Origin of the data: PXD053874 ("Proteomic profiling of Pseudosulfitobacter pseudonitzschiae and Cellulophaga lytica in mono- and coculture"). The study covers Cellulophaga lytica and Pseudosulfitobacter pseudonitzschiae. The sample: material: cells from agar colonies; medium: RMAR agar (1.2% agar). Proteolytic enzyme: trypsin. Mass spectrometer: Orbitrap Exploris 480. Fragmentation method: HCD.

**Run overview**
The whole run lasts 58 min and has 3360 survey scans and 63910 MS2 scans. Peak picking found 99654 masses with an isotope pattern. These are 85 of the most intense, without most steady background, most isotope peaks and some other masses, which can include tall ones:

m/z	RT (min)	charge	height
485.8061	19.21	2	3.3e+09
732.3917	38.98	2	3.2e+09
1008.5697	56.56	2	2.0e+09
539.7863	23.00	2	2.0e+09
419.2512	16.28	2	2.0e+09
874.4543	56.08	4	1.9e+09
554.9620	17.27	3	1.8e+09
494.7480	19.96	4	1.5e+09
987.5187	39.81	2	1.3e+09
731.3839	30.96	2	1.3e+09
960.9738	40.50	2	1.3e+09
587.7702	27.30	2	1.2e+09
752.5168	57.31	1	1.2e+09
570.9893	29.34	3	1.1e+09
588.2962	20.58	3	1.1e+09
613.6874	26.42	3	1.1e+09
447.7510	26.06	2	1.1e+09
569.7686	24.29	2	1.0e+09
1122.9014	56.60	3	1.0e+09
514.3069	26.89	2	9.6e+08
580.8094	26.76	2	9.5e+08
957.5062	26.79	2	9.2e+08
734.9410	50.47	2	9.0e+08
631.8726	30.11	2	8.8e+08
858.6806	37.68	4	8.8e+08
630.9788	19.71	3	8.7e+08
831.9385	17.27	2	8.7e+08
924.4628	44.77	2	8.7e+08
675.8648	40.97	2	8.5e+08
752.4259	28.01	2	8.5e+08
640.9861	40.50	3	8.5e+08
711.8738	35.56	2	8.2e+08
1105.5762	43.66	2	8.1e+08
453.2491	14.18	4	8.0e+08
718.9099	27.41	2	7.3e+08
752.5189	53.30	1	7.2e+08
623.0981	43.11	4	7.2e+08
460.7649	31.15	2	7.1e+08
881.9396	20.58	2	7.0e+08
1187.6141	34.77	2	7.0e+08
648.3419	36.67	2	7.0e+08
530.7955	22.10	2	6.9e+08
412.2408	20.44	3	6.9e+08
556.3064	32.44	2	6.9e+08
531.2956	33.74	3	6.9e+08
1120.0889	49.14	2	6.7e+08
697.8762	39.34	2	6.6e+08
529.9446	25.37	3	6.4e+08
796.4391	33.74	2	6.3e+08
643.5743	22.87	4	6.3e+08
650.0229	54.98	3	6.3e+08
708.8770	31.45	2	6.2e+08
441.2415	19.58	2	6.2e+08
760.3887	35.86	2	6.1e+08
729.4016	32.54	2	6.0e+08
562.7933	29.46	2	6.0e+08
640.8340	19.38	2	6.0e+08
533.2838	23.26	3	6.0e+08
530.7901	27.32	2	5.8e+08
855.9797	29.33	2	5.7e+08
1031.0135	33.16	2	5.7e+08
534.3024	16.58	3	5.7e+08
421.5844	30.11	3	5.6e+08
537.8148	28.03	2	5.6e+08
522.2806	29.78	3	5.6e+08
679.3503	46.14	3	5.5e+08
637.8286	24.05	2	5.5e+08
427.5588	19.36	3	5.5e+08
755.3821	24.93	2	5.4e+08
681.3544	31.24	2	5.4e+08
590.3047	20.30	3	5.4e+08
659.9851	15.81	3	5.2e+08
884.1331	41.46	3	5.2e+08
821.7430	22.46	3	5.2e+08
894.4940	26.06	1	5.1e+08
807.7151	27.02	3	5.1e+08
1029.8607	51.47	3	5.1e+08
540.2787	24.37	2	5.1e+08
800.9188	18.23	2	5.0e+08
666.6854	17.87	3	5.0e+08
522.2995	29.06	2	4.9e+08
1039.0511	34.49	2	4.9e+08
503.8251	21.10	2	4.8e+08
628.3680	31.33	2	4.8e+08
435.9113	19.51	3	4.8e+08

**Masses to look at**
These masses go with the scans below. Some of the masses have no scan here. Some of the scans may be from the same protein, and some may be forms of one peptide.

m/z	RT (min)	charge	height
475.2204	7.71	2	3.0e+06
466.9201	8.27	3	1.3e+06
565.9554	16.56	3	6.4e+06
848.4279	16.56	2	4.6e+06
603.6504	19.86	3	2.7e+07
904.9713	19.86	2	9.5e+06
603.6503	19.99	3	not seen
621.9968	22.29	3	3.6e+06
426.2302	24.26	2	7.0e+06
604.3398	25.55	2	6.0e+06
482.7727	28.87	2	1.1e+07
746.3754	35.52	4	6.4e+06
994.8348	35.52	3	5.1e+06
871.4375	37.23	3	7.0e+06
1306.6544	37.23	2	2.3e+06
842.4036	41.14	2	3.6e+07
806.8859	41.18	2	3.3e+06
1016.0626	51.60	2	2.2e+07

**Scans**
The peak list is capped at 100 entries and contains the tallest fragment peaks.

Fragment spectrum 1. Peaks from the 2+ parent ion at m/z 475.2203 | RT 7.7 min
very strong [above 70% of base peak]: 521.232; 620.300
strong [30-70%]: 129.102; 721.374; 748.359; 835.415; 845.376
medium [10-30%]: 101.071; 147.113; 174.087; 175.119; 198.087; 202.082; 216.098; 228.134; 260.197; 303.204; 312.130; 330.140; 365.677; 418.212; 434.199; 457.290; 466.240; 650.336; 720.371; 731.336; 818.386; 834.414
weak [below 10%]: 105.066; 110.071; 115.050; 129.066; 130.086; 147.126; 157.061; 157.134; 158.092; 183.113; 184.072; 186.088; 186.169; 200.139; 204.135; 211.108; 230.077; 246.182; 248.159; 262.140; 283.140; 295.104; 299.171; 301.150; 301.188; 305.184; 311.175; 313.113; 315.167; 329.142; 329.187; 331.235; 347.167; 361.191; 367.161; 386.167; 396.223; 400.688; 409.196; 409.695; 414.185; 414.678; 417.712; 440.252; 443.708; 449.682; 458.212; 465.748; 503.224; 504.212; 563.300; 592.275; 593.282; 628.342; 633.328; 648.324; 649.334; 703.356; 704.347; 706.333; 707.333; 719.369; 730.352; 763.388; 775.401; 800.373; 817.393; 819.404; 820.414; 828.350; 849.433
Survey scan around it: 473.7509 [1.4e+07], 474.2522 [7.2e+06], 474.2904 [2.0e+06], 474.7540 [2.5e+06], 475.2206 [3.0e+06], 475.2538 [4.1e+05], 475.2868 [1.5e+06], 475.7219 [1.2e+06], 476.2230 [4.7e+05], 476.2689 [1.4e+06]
Matches:
1) NSQVSSGDR | near certain, 99%
From: Peptide chain release factor 1 (prfA, F0RI97)
Peaks accounted for:
- 175.119: y1
- 347.167: y3
- 434.199: y4
- 521.232: y5
- 620.300: y6
- 748.359: y7
- 202.082: b2
- 330.140: b3
- 158.092: y1-NH3
- 503.224: y5-H2O
- 730.352: y7-H2O
- 731.336: y7-NH3
- 365.677: y7-H2O²⁺
- 409.196: y8-H2O²⁺
- 184.072: b2-H2O
- 312.130: b3-H2O
- 313.113: b3-NH3
- 174.087: a2
- 315.167: internal-SQV
- 101.071: immonium Q

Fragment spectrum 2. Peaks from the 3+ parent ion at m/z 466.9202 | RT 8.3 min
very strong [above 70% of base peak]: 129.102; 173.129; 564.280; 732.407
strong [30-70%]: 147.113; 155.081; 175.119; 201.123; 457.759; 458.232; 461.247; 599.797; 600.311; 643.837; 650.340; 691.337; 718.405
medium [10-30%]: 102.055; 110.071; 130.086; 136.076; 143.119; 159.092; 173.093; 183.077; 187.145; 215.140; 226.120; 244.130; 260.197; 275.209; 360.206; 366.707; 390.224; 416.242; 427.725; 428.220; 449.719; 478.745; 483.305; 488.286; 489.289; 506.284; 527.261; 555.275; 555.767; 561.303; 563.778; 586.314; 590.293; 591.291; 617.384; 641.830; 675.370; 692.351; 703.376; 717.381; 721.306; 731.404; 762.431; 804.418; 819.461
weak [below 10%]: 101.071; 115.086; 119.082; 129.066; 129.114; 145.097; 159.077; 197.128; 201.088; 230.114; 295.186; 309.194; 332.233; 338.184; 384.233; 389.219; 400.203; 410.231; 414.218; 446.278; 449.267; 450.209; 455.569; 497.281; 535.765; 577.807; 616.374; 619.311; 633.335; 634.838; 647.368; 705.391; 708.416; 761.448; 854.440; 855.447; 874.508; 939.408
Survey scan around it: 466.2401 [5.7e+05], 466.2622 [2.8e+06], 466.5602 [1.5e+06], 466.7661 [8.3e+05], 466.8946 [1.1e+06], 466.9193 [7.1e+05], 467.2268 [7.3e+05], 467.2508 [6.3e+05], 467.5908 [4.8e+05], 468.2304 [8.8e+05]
Matches:
1) VQRVPQTETQGR | very likely, 90%
From: Peptide chain release factor 1 (prfA, F0RI97)
Peaks accounted for:
- 175.119: y1
- 461.247: y4
- 590.293: y5
- 691.337: y6
- 586.314: y10²⁺
- 650.340: y11²⁺
- 384.233: b3
- 483.305: b4
- 708.416: b6
- 449.719: y8-H2O²⁺
- 641.830: y11-NH3²⁺
- 101.071: immonium Q
- 102.055: immonium E
- 129.114: immonium R

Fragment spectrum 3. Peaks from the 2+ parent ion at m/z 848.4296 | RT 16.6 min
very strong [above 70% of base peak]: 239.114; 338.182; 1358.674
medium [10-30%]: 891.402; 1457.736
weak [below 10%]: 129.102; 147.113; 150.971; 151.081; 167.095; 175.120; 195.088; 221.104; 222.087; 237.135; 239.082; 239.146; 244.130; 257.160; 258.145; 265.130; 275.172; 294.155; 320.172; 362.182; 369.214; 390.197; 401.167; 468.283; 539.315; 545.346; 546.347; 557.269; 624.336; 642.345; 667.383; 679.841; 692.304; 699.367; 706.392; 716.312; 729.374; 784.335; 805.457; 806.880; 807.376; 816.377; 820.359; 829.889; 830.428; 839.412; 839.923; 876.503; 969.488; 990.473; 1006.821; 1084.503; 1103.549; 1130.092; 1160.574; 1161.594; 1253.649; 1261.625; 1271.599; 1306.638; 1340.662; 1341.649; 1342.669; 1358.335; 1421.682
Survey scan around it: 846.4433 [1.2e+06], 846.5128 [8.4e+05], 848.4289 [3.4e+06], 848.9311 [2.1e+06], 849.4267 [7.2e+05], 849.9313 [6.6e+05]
Matches:
1) THVPTGLVAQC[+71.0371]QDQK | very likely, 90%
From: Peptide chain release factor 1 (prfA, F0RI97)
Peaks accounted for:
- 147.113: y1
- 275.172: y2
- 390.197: y3
- 692.304: y5
- 820.359: y6
- 891.402: y7
- 990.473: y8
- 1103.549: y9
- 1160.574: y10
- 1261.625: y11
- 1358.674: y12
- 679.841: y12²⁺
- 1457.736: y13
- 729.374: y13²⁺
- 239.114: b2
- 338.182: b3
- 706.392: b7
- 805.457: b8
- 876.503: b9
- 1421.682: b13
- 129.102: y1-H2O
- 257.160: y2-H2O
- 258.145: y2-NH3
- 1340.662: y12-H2O
- 1341.649: y12-NH3
- 221.104: b2-H2O
- 320.172: b3-H2O
- 839.412: prec-H2O²⁺
- 839.923: prec-NH3²⁺
- 237.135: internal-HV
- 369.214: internal-PTGL
- 468.283: internal-PTGLV
- 539.315: internal-PTGLVA

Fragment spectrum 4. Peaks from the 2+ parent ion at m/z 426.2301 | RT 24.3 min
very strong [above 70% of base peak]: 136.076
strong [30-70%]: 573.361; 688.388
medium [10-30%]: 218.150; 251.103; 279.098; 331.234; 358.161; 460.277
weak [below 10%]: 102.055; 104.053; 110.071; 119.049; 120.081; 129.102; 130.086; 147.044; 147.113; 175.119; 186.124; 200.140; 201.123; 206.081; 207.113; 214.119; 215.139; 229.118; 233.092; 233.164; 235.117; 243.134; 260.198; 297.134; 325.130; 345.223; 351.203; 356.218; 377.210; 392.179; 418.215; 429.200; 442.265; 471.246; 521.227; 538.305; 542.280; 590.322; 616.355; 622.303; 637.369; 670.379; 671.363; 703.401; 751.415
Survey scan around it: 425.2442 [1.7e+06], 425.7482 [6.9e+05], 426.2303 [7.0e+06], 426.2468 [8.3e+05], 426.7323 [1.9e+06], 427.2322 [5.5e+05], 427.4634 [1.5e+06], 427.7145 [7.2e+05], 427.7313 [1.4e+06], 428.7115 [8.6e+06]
Matches:
1) YDLELAK | near certain, 99%
From: Peptide chain release factor 1 (prfA, F0RI97)
Peaks accounted for:
- 147.113: y1
- 218.150: y2
- 331.234: y3
- 460.277: y4
- 573.361: y5
- 688.388: y6
- 279.098: b2
- 392.179: b3
- 521.227: b4
- 129.102: y1-H2O
- 130.086: y1-NH3
- 200.140: y2-H2O
- 201.123: y2-NH3
- 442.265: y4-H2O
- 670.379: y6-H2O
- 671.363: y6-NH3
- 251.103: a2
- 215.139: internal-LE-CO
- 229.118: internal-DL
- 243.134: internal-LE
- 356.218: internal-LEL
- 358.161: internal-DLE
- 471.246: internal-DLEL
- 102.055: immonium E
- 136.076: immonium Y

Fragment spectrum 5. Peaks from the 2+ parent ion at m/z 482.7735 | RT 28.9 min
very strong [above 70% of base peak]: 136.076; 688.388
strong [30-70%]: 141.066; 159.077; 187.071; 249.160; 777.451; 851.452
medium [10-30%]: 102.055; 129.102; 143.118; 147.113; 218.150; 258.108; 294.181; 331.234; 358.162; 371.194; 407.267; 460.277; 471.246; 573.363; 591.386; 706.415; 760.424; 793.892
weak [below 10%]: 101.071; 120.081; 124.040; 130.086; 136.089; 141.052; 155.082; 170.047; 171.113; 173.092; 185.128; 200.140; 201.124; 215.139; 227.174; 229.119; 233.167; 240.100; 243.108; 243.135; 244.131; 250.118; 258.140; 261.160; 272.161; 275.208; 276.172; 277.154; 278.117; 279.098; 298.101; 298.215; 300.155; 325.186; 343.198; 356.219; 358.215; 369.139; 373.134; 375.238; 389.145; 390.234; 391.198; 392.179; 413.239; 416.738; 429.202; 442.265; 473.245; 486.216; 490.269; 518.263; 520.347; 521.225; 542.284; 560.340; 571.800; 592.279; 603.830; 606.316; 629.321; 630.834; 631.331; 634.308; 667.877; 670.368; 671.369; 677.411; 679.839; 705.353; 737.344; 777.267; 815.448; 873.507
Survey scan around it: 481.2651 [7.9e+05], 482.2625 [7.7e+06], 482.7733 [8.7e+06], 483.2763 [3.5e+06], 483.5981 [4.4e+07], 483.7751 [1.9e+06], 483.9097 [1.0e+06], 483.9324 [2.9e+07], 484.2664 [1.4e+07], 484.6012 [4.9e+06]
Compared with scan 4, the neutral mass is about 113.09 Da heavier. The peaks in common include that scan's y1, y2, y3, y4, y5 and y6. Shifted by that mass: scan 4's b2 to 392.179 (b3 here), b4 to 634.308 (b5 here).
Matches:
1) LYDLELAK | near certain, 99%
From: Peptide chain release factor 1 (prfA, F0RI97)
Peaks accounted for:
- 147.113: y1
- 218.150: y2
- 331.234: y3
- 460.277: y4
- 573.363: y5
- 688.388: y6
- 851.452: y7
- 277.154: b2
- 392.179: b3
- 634.308: b5
- 129.102: y1-H2O
- 130.086: y1-NH3
- 200.140: y2-H2O
- 201.124: y2-NH3
- 442.265: y4-H2O
- 249.160: a2
- 606.316: a5
- 185.128: internal-LA
- 215.139: internal-LE-CO
- 229.119: internal-DL
- 243.135: internal-LE
- 279.098: internal-YD
- 356.219: internal-LEL
- 358.162: internal-DLE
- 471.246: internal-DLEL
- 521.225: internal-YDLE
- 102.055: immonium E
- 136.076: immonium Y
Likely also present: GLQNYIAEGLDKK (3+), giving b2 171.113, y2 275.208, y3 390.234, y5 560.340, y7 760.424, y8 873.507

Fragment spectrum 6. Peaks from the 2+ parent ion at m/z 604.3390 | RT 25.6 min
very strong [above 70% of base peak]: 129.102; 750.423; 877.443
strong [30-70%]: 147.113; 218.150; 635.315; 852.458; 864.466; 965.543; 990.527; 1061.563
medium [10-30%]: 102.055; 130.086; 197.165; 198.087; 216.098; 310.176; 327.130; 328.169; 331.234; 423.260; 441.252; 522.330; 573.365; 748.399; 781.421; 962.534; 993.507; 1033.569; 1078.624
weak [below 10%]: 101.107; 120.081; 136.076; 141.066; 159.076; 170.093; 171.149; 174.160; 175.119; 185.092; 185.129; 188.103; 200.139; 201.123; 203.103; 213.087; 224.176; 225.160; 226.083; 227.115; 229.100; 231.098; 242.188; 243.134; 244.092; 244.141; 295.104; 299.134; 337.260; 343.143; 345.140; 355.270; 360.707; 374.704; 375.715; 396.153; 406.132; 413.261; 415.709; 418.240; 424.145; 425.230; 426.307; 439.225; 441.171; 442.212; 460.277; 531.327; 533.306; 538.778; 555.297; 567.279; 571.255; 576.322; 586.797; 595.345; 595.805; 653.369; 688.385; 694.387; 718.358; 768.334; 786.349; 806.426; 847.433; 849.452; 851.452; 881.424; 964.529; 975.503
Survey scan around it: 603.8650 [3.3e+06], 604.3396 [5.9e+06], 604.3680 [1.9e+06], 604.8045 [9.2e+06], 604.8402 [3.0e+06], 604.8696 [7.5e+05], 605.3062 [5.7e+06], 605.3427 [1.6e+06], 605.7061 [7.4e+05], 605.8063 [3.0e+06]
Against scan 5, the neutral mass is about 243.13 Da heavier. Recurring here: scan 5's y1, y2, y3, y4, y5, y6 and y7. Moved by the same mass: scan 5's b3 to 635.315 (b5 here), b5 to 877.443 (b7 here).
Matches:
1) SRLYDLELAK | near certain, 99%
From: Peptide chain release factor 1 (prfA, F0RI97)
Peaks accounted for:
- 147.113: y1
- 218.150: y2
- 331.234: y3
- 460.277: y4
- 573.365: y5
- 688.385: y6
- 851.452: y7
- 964.529: y8
- 244.141: b2
- 635.315: b5
- 748.399: b6
- 374.704: b6²⁺
- 877.443: b7
- 439.225: b7²⁺
- 990.527: b8
- 1061.563: b9
- 129.102: y1-H2O
- 130.086: y1-NH3
- 200.139: y2-H2O
- 201.123: y2-NH3
- 227.115: b2-NH3
- 849.452: a7
- 962.534: a8
- 1033.569: a9
- 101.107: immonium K
- 102.055: immonium E
- 136.076: immonium Y
Likely also present: GGTENPMVLYK (2+), giving b3 216.098, y2 310.176, b4 345.140, y3 423.260, y4 522.330, y5 653.369, y6 750.423, b8 786.349, y7 864.466, y8 993.507

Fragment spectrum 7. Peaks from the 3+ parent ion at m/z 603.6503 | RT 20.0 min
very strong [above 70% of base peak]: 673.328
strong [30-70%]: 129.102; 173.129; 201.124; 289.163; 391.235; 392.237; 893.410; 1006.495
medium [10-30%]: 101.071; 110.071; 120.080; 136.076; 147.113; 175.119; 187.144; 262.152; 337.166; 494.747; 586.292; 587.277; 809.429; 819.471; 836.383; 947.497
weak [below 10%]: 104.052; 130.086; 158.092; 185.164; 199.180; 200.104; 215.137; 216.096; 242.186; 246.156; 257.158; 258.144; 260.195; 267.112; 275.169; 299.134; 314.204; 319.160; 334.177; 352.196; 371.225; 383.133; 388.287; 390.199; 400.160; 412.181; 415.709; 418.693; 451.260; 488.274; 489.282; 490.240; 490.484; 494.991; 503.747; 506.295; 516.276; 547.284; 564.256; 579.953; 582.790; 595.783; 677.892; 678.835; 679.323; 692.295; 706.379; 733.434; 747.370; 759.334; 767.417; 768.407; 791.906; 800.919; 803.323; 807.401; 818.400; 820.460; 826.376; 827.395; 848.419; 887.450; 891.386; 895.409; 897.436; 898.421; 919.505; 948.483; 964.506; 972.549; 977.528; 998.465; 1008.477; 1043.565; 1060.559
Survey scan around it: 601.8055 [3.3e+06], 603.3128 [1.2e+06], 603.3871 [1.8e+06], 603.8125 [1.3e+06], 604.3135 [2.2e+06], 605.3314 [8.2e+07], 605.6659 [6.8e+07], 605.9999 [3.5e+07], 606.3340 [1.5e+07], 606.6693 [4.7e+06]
Relative to scan 3, this peptide measures about 113.08 Da heavier. Recurring here: that scan's y1, y2, y3, y5 and y7. Moved by the same mass: scan 3's b2 to 352.196 (b3 here), b3 to 451.260 (b4 here), b7 to 819.471 (b8 here).
Matches:
1) LTHVPTGLVAQC[+71.0371]QDQK | very likely, 90%
From: Peptide chain release factor 1 (prfA, F0RI97)
Peaks accounted for:
- 147.113: y1
- 275.169: y2
- 390.199: y3
- 692.295: y5
- 891.386: y7
- 848.419: y15²⁺
- 215.137: b2
- 352.196: b3
- 451.260: b4
- 706.379: b7
- 819.471: b8
- 129.102: y1-H2O
- 130.086: y1-NH3
- 257.158: y2-H2O
- 258.144: y2-NH3
- 803.323: y6-NH3
- 187.144: a2
- 101.071: immonium Q
- 110.071: immonium H
Likely also present: TVLGYPAQDSR (2+), giving y1 175.119, b2 201.124, b3 314.204, b4 371.225, y7 836.383, y8 893.410

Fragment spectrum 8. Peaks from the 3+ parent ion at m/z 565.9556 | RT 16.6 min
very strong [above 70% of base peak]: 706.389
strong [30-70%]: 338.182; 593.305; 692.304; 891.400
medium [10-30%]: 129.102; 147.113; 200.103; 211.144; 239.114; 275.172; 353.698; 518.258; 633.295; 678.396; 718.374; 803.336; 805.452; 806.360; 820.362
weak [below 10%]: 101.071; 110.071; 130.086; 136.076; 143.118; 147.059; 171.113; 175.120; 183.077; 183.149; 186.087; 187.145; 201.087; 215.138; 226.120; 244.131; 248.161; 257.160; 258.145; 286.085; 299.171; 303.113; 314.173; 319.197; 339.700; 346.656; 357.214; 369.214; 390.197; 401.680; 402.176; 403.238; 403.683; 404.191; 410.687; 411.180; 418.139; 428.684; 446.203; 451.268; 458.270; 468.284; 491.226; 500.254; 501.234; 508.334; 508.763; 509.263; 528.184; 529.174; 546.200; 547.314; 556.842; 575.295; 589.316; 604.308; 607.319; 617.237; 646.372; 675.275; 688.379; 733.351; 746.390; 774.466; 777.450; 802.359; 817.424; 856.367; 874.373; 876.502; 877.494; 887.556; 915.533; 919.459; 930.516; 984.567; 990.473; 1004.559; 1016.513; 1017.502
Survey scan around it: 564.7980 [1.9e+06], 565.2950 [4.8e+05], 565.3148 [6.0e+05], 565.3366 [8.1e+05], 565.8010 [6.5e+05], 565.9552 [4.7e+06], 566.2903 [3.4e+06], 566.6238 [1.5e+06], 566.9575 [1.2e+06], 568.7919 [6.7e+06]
Same neutral mass as scan 3, at another charge and at about the same time. Shared peaks include scan 3's b9, y1, y2, y3, y5, y6, y7 and y8.
Matches:
1) THVPTGLVAQC[+71.0371]QDQK | very likely, 90%
From: Peptide chain release factor 1 (prfA, F0RI97)
Peaks accounted for:
- 147.113: y1
- 275.172: y2
- 390.197: y3
- 518.258: y4
- 692.304: y5
- 346.656: y5²⁺
- 820.362: y6
- 410.687: y6²⁺
- 891.400: y7
- 446.203: y7²⁺
- 990.473: y8
- 239.114: b2
- 338.182: b3
- 593.305: b6
- 706.389: b7
- 353.698: b7²⁺
- 805.452: b8
- 876.502: b9
- 1004.559: b10
- 129.102: y1-H2O
- 130.086: y1-NH3
- 257.160: y2-H2O
- 258.145: y2-NH3
- 501.234: y4-NH3
- 675.275: y5-NH3
- 802.359: y6-H2O
- 803.336: y6-NH3
- 401.680: y6-H2O²⁺
- 402.176: y6-NH3²⁺
- 874.373: y7-NH3
- 575.295: b6-H2O
- 688.379: b7-H2O
- 678.396: a7
- 143.118: internal-GL-CO
- 171.113: internal-GL
- 200.103: internal-AQ
- 299.171: internal-VAQ
- 303.113: internal-QC[+71.0371]
- 369.214: internal-PTGL
- 418.139: internal-C[+71.0371]QD
- 468.284: internal-PTGLV
- 546.200: internal-QC[+71.0371]QD
- 101.071: immonium Q
- 110.071: immonium H

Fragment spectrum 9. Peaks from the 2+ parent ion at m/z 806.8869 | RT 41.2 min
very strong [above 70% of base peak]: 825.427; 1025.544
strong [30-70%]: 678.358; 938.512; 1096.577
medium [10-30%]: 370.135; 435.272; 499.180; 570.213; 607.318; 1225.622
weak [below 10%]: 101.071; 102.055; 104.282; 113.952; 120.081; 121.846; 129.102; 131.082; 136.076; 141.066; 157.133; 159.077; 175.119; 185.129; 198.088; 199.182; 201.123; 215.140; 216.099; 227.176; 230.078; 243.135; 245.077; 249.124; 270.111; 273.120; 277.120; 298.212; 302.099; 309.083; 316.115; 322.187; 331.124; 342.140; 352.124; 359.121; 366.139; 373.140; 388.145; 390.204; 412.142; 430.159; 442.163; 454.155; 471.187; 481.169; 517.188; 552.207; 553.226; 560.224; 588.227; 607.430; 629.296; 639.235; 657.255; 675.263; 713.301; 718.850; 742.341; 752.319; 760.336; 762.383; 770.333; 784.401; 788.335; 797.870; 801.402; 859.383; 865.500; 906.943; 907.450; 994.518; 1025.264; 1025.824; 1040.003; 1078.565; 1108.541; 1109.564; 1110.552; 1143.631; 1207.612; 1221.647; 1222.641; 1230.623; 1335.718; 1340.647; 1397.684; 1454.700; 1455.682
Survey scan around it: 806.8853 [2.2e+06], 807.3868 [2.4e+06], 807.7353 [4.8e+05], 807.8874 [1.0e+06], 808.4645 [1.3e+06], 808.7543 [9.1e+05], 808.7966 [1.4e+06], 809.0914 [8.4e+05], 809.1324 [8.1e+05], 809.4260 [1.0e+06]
Matches:
1) GTGGDEASIFAGDLFR | near certain, 99%
From: Peptide chain release factor 1 (prfA, F0RI97)
Peaks accounted for:
- 175.119: y1
- 322.187: y2
- 435.272: y3
- 607.318: y5
- 678.358: y6
- 825.427: y7
- 938.512: y8
- 1025.544: y9
- 1096.577: y10
- 1225.622: y11
- 1340.647: y12
- 1397.684: y13
- 1454.700: y14
- 159.077: b2
- 216.099: b3
- 273.120: b4
- 388.145: b5
- 517.188: b6
- 588.227: b7
- 675.263: b8
- 788.335: b9
- 1078.565: y10-H2O
- 1207.612: y11-H2O
- 718.850: y14-H2O²⁺
- 141.066: b2-H2O
- 198.088: b3-H2O
- 370.135: b5-H2O
- 499.180: b6-H2O
- 570.213: b7-H2O
- 657.255: b8-H2O
- 770.333: b9-H2O
- 131.082: a2
- 797.870: prec-H2O²⁺
- 201.123: internal-SI
- 230.078: internal-GGD
- 245.077: internal-DE
- 302.099: internal-GDE
- 316.115: internal-DEA
- 331.124: internal-TGGD
- 359.121: internal-GGDE
- 102.055: immonium E
- 120.081: immonium F

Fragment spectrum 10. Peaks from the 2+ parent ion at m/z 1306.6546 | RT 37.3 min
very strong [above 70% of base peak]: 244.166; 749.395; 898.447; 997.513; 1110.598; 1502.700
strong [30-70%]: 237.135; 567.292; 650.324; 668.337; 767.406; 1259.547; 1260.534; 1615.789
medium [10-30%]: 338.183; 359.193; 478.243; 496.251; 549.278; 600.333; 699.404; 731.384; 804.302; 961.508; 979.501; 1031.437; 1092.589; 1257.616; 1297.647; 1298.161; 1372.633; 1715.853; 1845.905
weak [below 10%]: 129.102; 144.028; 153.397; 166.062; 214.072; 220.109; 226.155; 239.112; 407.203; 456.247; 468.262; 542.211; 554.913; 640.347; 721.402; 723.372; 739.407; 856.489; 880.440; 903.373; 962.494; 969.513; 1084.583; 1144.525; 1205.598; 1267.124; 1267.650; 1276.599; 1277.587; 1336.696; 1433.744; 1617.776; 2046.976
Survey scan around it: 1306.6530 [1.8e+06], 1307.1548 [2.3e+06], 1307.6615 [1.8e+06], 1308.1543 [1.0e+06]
Matches:
1) VHTSAATVMVLPEAEDFDVQIDPK | near certain, 99%
From: Peptide chain release factor 1 (prfA, F0RI97)
Peaks accounted for:
- 244.166: y2
- 359.193: y3
- 600.333: y5
- 699.404: y6
- 961.508: y8
- 1276.599: y11
- 1502.700: y13
- 1615.789: y14
- 1845.905: y16
- 237.135: b2
- 338.183: b3
- 496.251: b5
- 567.292: b6
- 668.337: b7
- 767.406: b8
- 898.447: b9
- 997.513: b10
- 1110.598: b11
- 1336.696: b13
- 129.102: y1-H2O
- 226.155: y2-H2O
- 407.203: b4-H2O
- 478.243: b5-H2O
- 549.278: b6-H2O
- 650.324: b7-H2O
- 749.395: b8-H2O
- 880.440: b9-H2O
- 979.501: b10-H2O
- 1092.589: b11-H2O
- 739.407: a8
- 969.513: a10
- 1297.647: prec-H2O²⁺
- 456.247: internal-DVQI
- 542.211: internal-PEAED

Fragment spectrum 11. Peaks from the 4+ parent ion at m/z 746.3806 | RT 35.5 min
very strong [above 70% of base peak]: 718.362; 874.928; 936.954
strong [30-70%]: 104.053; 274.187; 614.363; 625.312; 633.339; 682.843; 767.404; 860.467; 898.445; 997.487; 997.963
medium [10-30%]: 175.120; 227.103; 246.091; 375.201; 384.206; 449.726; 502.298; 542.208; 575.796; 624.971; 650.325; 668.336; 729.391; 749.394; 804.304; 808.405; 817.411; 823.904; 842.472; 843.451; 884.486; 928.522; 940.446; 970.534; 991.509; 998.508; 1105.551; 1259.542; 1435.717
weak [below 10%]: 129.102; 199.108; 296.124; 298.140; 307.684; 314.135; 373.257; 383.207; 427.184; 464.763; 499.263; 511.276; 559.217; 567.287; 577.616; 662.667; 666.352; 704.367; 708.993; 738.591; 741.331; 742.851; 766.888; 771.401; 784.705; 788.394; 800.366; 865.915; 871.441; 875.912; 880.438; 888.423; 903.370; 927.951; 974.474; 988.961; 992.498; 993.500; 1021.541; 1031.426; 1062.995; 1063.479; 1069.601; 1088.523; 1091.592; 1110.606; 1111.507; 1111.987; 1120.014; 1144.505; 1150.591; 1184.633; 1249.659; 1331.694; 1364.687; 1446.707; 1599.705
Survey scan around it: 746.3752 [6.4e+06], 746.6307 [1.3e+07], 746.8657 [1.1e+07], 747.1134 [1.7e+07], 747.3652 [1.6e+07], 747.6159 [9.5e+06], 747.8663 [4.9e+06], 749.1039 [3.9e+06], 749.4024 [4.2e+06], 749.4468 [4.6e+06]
Relative to scan 10, the neutral mass is about 370.20 Da heavier. Recurring here: that scan's b6, b7, b8, b9 and b11. Moved by the same mass: scan 10's y2 to 614.363 (y5 here), y3 to 729.391 (y6 here), y5 to 970.534 (y8 here), y6 to 1069.601 (y9 here), y8 to 1331.694 (y11 here).
Matches:
1) VHTSAATVMVLPEAEDFDVQIDPKDVR | near certain, 99%
From: Peptide chain release factor 1 (prfA, F0RI97)
Peaks accounted for:
- 175.120: y1
- 274.187: y2
- 614.363: y5
- 307.684: y5²⁺
- 729.391: y6
- 842.472: y7
- 970.534: y8
- 1069.601: y9
- 1184.633: y10
- 1331.694: y11
- 666.352: y11²⁺
- 1446.707: y12
- 788.394: y13²⁺
- 823.904: y14²⁺
- 888.423: y15²⁺
- 936.954: y16²⁺
- 624.971: y16³⁺
- 993.500: y17²⁺
- 662.667: y17³⁺
- 567.287: b6
- 668.336: b7
- 767.404: b8
- 384.206: b8²⁺
- 898.445: b9
- 449.726: b9²⁺
- 499.263: b10²⁺
- 1110.606: b11
- 704.367: b14²⁺
- 927.951: y16-H2O²⁺
- 1364.687: y25-H2O²⁺
- 650.325: b7-H2O
- 749.394: b8-H2O
- 375.201: b8-H2O²⁺
- 880.438: b9-H2O
- 199.108: internal-PE-CO
- 227.103: internal-PE
- 298.140: internal-PEA
- 427.184: internal-PEAE
- 542.208: internal-PEAED
- 104.053: immonium M
Likely also present: ITDREGVLHEVDAPTDMNMNLMEVVR (4+), giving y3 373.257, y4 502.298, y5 633.339, b7 771.401, y7 860.467, b8 884.486, y8 991.509, b9 1021.541, y9 1105.551, b10 1150.591, b11 1249.659, b13 1435.717

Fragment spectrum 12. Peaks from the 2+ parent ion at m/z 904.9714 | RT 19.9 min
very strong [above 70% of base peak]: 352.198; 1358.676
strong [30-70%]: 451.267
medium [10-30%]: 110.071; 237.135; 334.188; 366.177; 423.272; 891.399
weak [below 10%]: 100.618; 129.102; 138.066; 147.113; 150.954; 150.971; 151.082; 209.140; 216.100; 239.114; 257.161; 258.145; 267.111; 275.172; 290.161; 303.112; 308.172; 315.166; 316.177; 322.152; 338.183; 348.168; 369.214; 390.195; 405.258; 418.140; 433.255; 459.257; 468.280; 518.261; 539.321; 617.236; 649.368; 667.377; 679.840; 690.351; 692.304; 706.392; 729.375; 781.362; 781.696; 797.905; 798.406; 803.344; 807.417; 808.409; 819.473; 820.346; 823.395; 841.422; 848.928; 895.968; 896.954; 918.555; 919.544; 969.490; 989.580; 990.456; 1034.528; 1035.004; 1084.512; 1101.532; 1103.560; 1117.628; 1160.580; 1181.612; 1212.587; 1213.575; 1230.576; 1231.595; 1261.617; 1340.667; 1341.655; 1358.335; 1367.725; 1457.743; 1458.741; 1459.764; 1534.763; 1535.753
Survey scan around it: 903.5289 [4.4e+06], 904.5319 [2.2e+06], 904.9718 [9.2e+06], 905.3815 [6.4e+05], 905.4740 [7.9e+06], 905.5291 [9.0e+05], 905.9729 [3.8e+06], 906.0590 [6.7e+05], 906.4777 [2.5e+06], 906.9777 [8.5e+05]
The same neutral mass as scan 7, in a different charge state and at about the same time. Recurring here: scan 7's b4, b7, b8, y1, y2, y3, y5 and y7.
Matches:
1) LTHVPTGLVAQC[+71.0371]QDQK | very likely, 90%
From: Peptide chain release factor 1 (prfA, F0RI97)
Peaks accounted for:
- 147.113: y1
- 275.172: y2
- 390.195: y3
- 518.261: y4
- 692.304: y5
- 891.399: y7
- 1103.560: y9
- 1160.580: y10
- 1261.617: y11
- 1358.676: y12
- 679.840: y12²⁺
- 1457.743: y13
- 729.375: y13²⁺
- 797.905: y14²⁺
- 352.198: b3
- 451.267: b4
- 649.368: b6
- 706.392: b7
- 819.473: b8
- 989.580: b10
- 1117.628: b11
- 1534.763: b14
- 129.102: y1-H2O
- 257.161: y2-H2O
- 258.145: y2-NH3
- 803.344: y6-NH3
- 1340.667: y12-H2O
- 1341.655: y12-NH3
- 334.188: b3-H2O
- 433.255: b4-H2O
- 423.272: a4
- 895.968: prec-H2O²⁺
- 209.140: internal-HV-CO
- 237.135: internal-HV
- 239.114: internal-TH
- 303.112: internal-QC[+71.0371]
- 338.183: internal-THV
- 369.214: internal-PTGL
- 418.140: internal-C[+71.0371]QD
- 468.280: internal-PTGLV
- 539.321: internal-PTGLVA
- 110.071: immonium H
- 798.406: y14²⁺ isotope
- 1458.741: y13 isotope
- 1535.753: b14 isotope

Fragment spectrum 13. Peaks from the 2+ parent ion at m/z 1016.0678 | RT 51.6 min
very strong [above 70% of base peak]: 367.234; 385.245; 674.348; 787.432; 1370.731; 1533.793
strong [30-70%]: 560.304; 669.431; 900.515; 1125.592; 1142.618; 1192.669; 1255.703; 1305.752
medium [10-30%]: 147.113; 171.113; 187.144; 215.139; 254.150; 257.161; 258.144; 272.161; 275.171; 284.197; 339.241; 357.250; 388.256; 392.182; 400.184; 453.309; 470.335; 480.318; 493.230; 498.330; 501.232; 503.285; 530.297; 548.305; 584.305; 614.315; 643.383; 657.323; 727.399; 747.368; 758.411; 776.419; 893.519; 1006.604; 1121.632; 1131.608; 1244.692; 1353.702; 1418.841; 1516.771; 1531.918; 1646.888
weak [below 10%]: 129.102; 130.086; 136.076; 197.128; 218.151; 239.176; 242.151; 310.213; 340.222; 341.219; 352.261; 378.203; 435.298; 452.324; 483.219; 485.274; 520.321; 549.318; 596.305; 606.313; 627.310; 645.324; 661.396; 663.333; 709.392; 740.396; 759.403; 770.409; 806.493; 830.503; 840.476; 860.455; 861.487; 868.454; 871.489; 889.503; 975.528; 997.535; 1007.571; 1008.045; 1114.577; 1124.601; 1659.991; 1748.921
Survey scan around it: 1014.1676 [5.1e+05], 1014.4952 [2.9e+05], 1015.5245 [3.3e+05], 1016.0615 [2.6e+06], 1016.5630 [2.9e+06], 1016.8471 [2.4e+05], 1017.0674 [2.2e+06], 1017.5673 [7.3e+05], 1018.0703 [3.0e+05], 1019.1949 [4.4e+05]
Matches:
1) IGLTLYDLQNIINGDIQK | very likely, 90%
From: Peptide chain release factor 1 (prfA, F0RI97)
Peaks accounted for:
- 147.113: y1
- 275.171: y2
- 388.256: y3
- 503.285: y4
- 560.304: y5
- 674.348: y6
- 787.432: y7
- 900.515: y8
- 1142.618: y10
- 1255.703: y11
- 1370.731: y12
- 1533.793: y13
- 1646.888: y14
- 171.113: b2
- 284.197: b3
- 385.245: b4
- 498.330: b5
- 661.396: b6
- 776.419: b7
- 889.503: b8
- 1131.608: b10
- 1244.692: b11
- 129.102: y1-H2O
- 130.086: y1-NH3
- 257.161: y2-H2O
- 258.144: y2-NH3
- 485.274: y4-H2O
- 657.323: y6-NH3
- 770.409: y7-NH3
- 997.535: y9-NH3
- 1124.601: y10-H2O
- 1125.592: y10-NH3
- 1353.702: y12-NH3
- 1516.771: y13-NH3
- 367.234: b4-H2O
- 480.318: b5-H2O
- 643.383: b6-H2O
- 758.411: b7-H2O
- 871.489: b8-H2O
- 1114.577: b10-NH3
- 357.250: a4
- 470.335: a5
- 187.144: internal-LT-CO
- 197.128: internal-LT-H2O
- 215.139: internal-LT
- 242.151: internal-LQ
- 254.150: internal-GLT-H2O
- 272.161: internal-GLT
- 341.219: internal-NII
- 378.203: internal-TLY
- 392.182: internal-LYD
- 400.184: internal-INGD
- 493.230: internal-TLYD
- 136.076: immonium Y

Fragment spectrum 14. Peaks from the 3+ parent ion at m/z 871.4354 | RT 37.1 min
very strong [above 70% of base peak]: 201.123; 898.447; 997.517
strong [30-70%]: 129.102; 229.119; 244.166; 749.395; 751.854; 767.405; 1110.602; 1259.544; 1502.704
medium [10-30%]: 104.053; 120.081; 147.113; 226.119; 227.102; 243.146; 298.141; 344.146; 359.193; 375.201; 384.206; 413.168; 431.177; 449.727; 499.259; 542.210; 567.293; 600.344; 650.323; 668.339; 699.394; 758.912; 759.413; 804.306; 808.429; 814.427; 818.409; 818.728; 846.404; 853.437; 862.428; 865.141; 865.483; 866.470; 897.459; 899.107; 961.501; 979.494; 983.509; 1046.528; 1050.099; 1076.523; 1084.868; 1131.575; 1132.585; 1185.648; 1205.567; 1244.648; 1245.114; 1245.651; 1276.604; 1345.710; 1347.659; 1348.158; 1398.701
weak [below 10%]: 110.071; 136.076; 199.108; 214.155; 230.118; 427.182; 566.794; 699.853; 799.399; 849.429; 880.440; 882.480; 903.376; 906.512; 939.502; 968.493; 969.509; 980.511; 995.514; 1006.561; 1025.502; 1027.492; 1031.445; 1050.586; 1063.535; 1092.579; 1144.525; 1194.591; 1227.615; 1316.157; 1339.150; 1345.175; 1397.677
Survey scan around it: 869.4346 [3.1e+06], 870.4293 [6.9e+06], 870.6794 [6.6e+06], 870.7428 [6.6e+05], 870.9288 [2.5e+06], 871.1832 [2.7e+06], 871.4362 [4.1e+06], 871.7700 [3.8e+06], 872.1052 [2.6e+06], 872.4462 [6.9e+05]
The same neutral mass as scan 10, in a different charge state and at about the same time. The peaks in common include scan 10's b9, b10, b11, y2, y3, y8, y11 and y13.
Matches:
1) VHTSAATVMVLPEAEDFDVQIDPK | near certain, 99%
From: Peptide chain release factor 1 (prfA, F0RI97)
Peaks accounted for:
- 147.113: y1
- 244.166: y2
- 359.193: y3
- 814.427: y7
- 961.501: y8
- 1076.523: y9
- 1205.567: y10
- 1276.604: y11
- 1502.704: y13
- 751.854: y13²⁺
- 567.293: b6
- 668.339: b7
- 767.405: b8
- 384.206: b8²⁺
- 898.447: b9
- 449.727: b9²⁺
- 997.517: b10
- 499.259: b10²⁺
- 1110.602: b11
- 129.102: y1-H2O
- 799.399: y14-H2O²⁺
- 650.323: b7-H2O
- 749.395: b8-H2O
- 375.201: b8-H2O²⁺
- 880.440: b9-H2O
- 979.494: b10-H2O
- 1092.579: b11-H2O
- 199.108: internal-PE-CO
- 201.123: internal-TV
- 227.102: internal-PE
- 298.141: internal-PEA
- 427.182: internal-PEAE
- 542.210: internal-PEAED
- 104.053: immonium M
- 110.071: immonium H
- 120.081: immonium F
Likely also present: DLDSINKPGSPEDM[Oxidation]SNFVTAVIHEGSFDKLAK (4+), giving b2 229.119, b3 344.146, b4 431.177, y8 865.483, y10 1131.575

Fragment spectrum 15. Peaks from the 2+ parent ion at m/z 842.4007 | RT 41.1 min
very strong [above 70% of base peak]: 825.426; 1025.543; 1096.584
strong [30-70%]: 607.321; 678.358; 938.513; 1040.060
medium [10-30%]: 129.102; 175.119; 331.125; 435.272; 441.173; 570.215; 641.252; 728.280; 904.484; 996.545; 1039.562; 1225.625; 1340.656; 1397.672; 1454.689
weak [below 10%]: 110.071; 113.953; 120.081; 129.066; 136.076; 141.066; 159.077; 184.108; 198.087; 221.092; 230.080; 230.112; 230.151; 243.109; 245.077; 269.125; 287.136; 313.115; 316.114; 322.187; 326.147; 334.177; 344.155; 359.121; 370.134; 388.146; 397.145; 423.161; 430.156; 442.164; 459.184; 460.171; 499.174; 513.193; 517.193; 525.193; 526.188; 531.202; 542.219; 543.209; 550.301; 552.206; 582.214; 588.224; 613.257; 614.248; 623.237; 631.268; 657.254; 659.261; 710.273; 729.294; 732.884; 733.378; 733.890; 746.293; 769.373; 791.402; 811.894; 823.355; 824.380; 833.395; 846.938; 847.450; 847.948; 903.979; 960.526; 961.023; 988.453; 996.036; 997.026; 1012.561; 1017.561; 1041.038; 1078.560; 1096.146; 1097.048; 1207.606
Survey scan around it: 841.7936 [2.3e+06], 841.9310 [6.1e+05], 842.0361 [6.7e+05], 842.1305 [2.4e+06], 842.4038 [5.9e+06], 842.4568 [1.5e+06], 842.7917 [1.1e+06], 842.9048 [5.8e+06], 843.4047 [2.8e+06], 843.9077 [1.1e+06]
Against scan 9, this peptide measures about 71.03 Da heavier. Shared peaks include scan 9's y7, y8, y9, y10, y11, y12, y13 and y14. Shifted by that mass: that scan's b2 to 230.112 (b3 here), b4 to 344.155 (b5 here), b5 to 459.184 (b6 here), b6 to 588.224 (b7 here), b7 to 659.261 (b8 here).
Matches:
1) AGTGGDEASIFAGDLFR | near certain, 99%
From: Peptide chain release factor 1 (prfA, F0RI97)
Peaks accounted for:
- 175.119: y1
- 322.187: y2
- 435.272: y3
- 550.301: y4
- 607.321: y5
- 678.358: y6
- 825.426: y7
- 938.513: y8
- 1025.543: y9
- 1096.584: y10
- 1225.625: y11
- 1340.656: y12
- 1397.672: y13
- 1454.689: y14
- 129.066: b2
- 230.112: b3
- 287.136: b4
- 344.155: b5
- 459.184: b6
- 588.224: b7
- 659.261: b8
- 746.293: b9
- 1078.560: y10-H2O
- 1207.606: y11-H2O
- 769.373: y15-H2O²⁺
- 269.125: b4-H2O
- 326.147: b5-H2O
- 441.173: b6-H2O
- 570.215: b7-H2O
- 641.252: b8-H2O
- 728.280: b9-H2O
- 631.268: a8
- 833.395: prec-H2O²⁺
- 141.066: internal-GT-H2O
- 159.077: internal-GT
- 245.077: internal-DE
- 316.114: internal-DEA
- 331.125: internal-TGGD
- 359.121: internal-GGDE
- 120.081: immonium F

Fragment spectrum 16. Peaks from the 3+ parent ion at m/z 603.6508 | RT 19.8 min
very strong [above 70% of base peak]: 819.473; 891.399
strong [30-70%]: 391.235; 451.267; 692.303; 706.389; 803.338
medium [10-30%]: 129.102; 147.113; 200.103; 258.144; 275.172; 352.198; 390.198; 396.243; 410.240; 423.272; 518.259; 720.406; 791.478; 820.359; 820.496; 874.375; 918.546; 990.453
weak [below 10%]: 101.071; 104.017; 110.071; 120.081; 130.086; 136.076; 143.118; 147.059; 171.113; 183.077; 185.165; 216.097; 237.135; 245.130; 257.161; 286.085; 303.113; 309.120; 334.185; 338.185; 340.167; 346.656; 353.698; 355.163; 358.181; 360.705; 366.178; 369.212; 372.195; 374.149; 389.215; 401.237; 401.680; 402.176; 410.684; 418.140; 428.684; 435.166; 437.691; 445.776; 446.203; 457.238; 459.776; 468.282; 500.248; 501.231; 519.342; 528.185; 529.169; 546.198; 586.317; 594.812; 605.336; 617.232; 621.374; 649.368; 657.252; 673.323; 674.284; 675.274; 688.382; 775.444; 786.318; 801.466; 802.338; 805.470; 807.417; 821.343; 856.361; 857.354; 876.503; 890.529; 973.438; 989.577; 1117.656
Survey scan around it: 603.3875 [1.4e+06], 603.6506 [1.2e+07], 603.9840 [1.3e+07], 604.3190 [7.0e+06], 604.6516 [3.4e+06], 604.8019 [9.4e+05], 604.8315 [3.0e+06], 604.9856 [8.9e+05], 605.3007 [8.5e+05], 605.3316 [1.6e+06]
The same precursor as scan 7 and at about the same time. The peaks in common include that scan's b4, b7, b8, y1, y2, y3, y5 and y7.
Matches:
1) LTHVPTGLVAQC[+71.0371]QDQK | very likely, 90%
From: Peptide chain release factor 1 (prfA, F0RI97)
Peaks accounted for:
- 147.113: y1
- 275.172: y2
- 390.198: y3
- 518.259: y4
- 692.303: y5
- 346.656: y5²⁺
- 820.359: y6
- 410.684: y6²⁺
- 891.399: y7
- 446.203: y7²⁺
- 352.198: b3
- 451.267: b4
- 649.368: b6
- 706.389: b7
- 353.698: b7²⁺
- 819.473: b8
- 410.240: b8²⁺
- 918.546: b9
- 459.776: b9²⁺
- 989.577: b10
- 129.102: y1-H2O
- 130.086: y1-NH3
- 257.161: y2-H2O
- 258.144: y2-NH3
- 500.248: y4-H2O
- 501.231: y4-NH3
- 675.274: y5-NH3
- 803.338: y6-NH3
- 401.680: y6-H2O²⁺
- 402.176: y6-NH3²⁺
- 874.375: y7-NH3
- 437.691: y7-NH3²⁺
- 973.438: y8-NH3
- 334.185: b3-H2O
- 688.382: b7-H2O
- 801.466: b8-H2O
- 401.237: b8-H2O²⁺
- 423.272: a4
- 621.374: a6
- 791.478: a8
- 143.118: internal-GL-CO
- 171.113: internal-GL
- 200.103: internal-AQ
- 237.135: internal-HV
- 303.113: internal-QC[+71.0371]
- 338.185: internal-THV
- 369.212: internal-PTGL
- 374.149: internal-AQC[+71.0371]
- 418.140: internal-C[+71.0371]QD
- 468.282: internal-PTGLV
- 546.198: internal-QC[+71.0371]QD
- 101.071: immonium Q
- 110.071: immonium H

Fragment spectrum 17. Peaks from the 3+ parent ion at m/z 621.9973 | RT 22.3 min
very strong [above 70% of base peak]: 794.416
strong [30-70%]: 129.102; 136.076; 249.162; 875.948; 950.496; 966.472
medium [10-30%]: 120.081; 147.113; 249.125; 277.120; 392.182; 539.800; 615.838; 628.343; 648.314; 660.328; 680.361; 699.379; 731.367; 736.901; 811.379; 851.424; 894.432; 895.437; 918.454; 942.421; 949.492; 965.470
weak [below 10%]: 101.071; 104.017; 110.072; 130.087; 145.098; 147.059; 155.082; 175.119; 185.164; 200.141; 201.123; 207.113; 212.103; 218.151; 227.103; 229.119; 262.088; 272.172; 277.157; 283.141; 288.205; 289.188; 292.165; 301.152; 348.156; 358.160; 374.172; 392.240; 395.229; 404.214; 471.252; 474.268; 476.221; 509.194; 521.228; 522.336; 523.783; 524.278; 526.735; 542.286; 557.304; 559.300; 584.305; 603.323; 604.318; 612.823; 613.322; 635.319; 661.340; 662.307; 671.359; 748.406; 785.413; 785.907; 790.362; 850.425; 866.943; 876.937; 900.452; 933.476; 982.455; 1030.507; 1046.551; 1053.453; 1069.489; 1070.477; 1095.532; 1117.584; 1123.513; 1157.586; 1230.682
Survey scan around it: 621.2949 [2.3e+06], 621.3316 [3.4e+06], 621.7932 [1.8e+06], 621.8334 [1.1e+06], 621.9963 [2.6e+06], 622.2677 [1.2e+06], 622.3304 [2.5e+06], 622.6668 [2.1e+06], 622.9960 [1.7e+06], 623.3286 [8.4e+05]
Relative to scan 5, the neutral mass is about 899.44 Da heavier. Shared peaks include that scan's b2, b3, y1 and y2. Moved by the same mass: scan 5's y3 to 1230.682 (y11 here).
Matches:
1) LYDLELAKKQEEDAAK | near certain, 99%
From: Peptide chain release factor 1 (prfA, F0RI97)
Peaks accounted for:
- 147.113: y1
- 218.151: y2
- 289.188: y3
- 145.098: y3²⁺
- 404.214: y4
- 662.307: y6
- 790.362: y7
- 918.454: y8
- 1046.551: y9
- 523.783: y9²⁺
- 1117.584: y10
- 559.300: y10²⁺
- 1230.682: y11
- 615.838: y11²⁺
- 680.361: y12²⁺
- 736.901: y13²⁺
- 794.416: y14²⁺
- 875.948: y15²⁺
- 584.305: y15³⁺
- 277.157: b2
- 392.182: b3
- 129.102: y1-H2O
- 130.087: y1-NH3
- 200.141: y2-H2O
- 201.123: y2-NH3
- 900.452: y8-H2O
- 671.359: y12-H2O²⁺
- 785.413: y14-H2O²⁺
- 785.907: y14-NH3²⁺
- 866.943: y15-H2O²⁺
- 374.172: b3-H2O
- 850.425: b15-H2O²⁺
- 249.162: a2
- 229.119: internal-DL
- 358.160: internal-DLE
- 521.228: internal-YDLE
- 101.071: immonium Q
- 136.076: immonium Y

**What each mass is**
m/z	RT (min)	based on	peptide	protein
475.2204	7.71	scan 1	NSQVSSGDR	prfA
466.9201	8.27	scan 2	VQRVPQTETQGR	prfA
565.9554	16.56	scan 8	THVPTGLVAQC[+71.0371]QDQK	prfA
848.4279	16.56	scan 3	THVPTGLVAQC[+71.0371]QDQK	prfA
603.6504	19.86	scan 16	LTHVPTGLVAQC[+71.0371]QDQK	prfA
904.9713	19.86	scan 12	LTHVPTGLVAQC[+71.0371]QDQK	prfA
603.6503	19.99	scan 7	LTHVPTGLVAQC[+71.0371]QDQK	prfA
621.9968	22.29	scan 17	LYDLELAKKQEEDAAK	prfA
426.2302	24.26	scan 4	YDLELAK	prfA
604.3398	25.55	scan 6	SRLYDLELAK	prfA
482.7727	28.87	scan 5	LYDLELAK	prfA
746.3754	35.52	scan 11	VHTSAATVMVLPEAEDFDVQIDPKDVR	prfA
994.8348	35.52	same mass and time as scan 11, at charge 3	VHTSAATVMVLPEAEDFDVQIDPKDVR	prfA
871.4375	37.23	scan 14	VHTSAATVMVLPEAEDFDVQIDPK	prfA
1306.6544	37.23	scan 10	VHTSAATVMVLPEAEDFDVQIDPK	prfA
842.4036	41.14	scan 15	AGTGGDEASIFAGDLFR	prfA
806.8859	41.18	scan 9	GTGGDEASIFAGDLFR	prfA
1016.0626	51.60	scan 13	IGLTLYDLQNIINGDIQK	prfA

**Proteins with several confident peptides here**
- Scans 1, 2, 3, 4, 5, 6, 7, 8, 9, 10, 11, 12, 13, 14, 15, 16 and 17: 13 peptides of Peptide chain release factor 1 (prfA, F0RI97). These scans cover residues 116-132, 183-221, 244-259, 274-291, 293-301 and 320-337 of its 358 residues.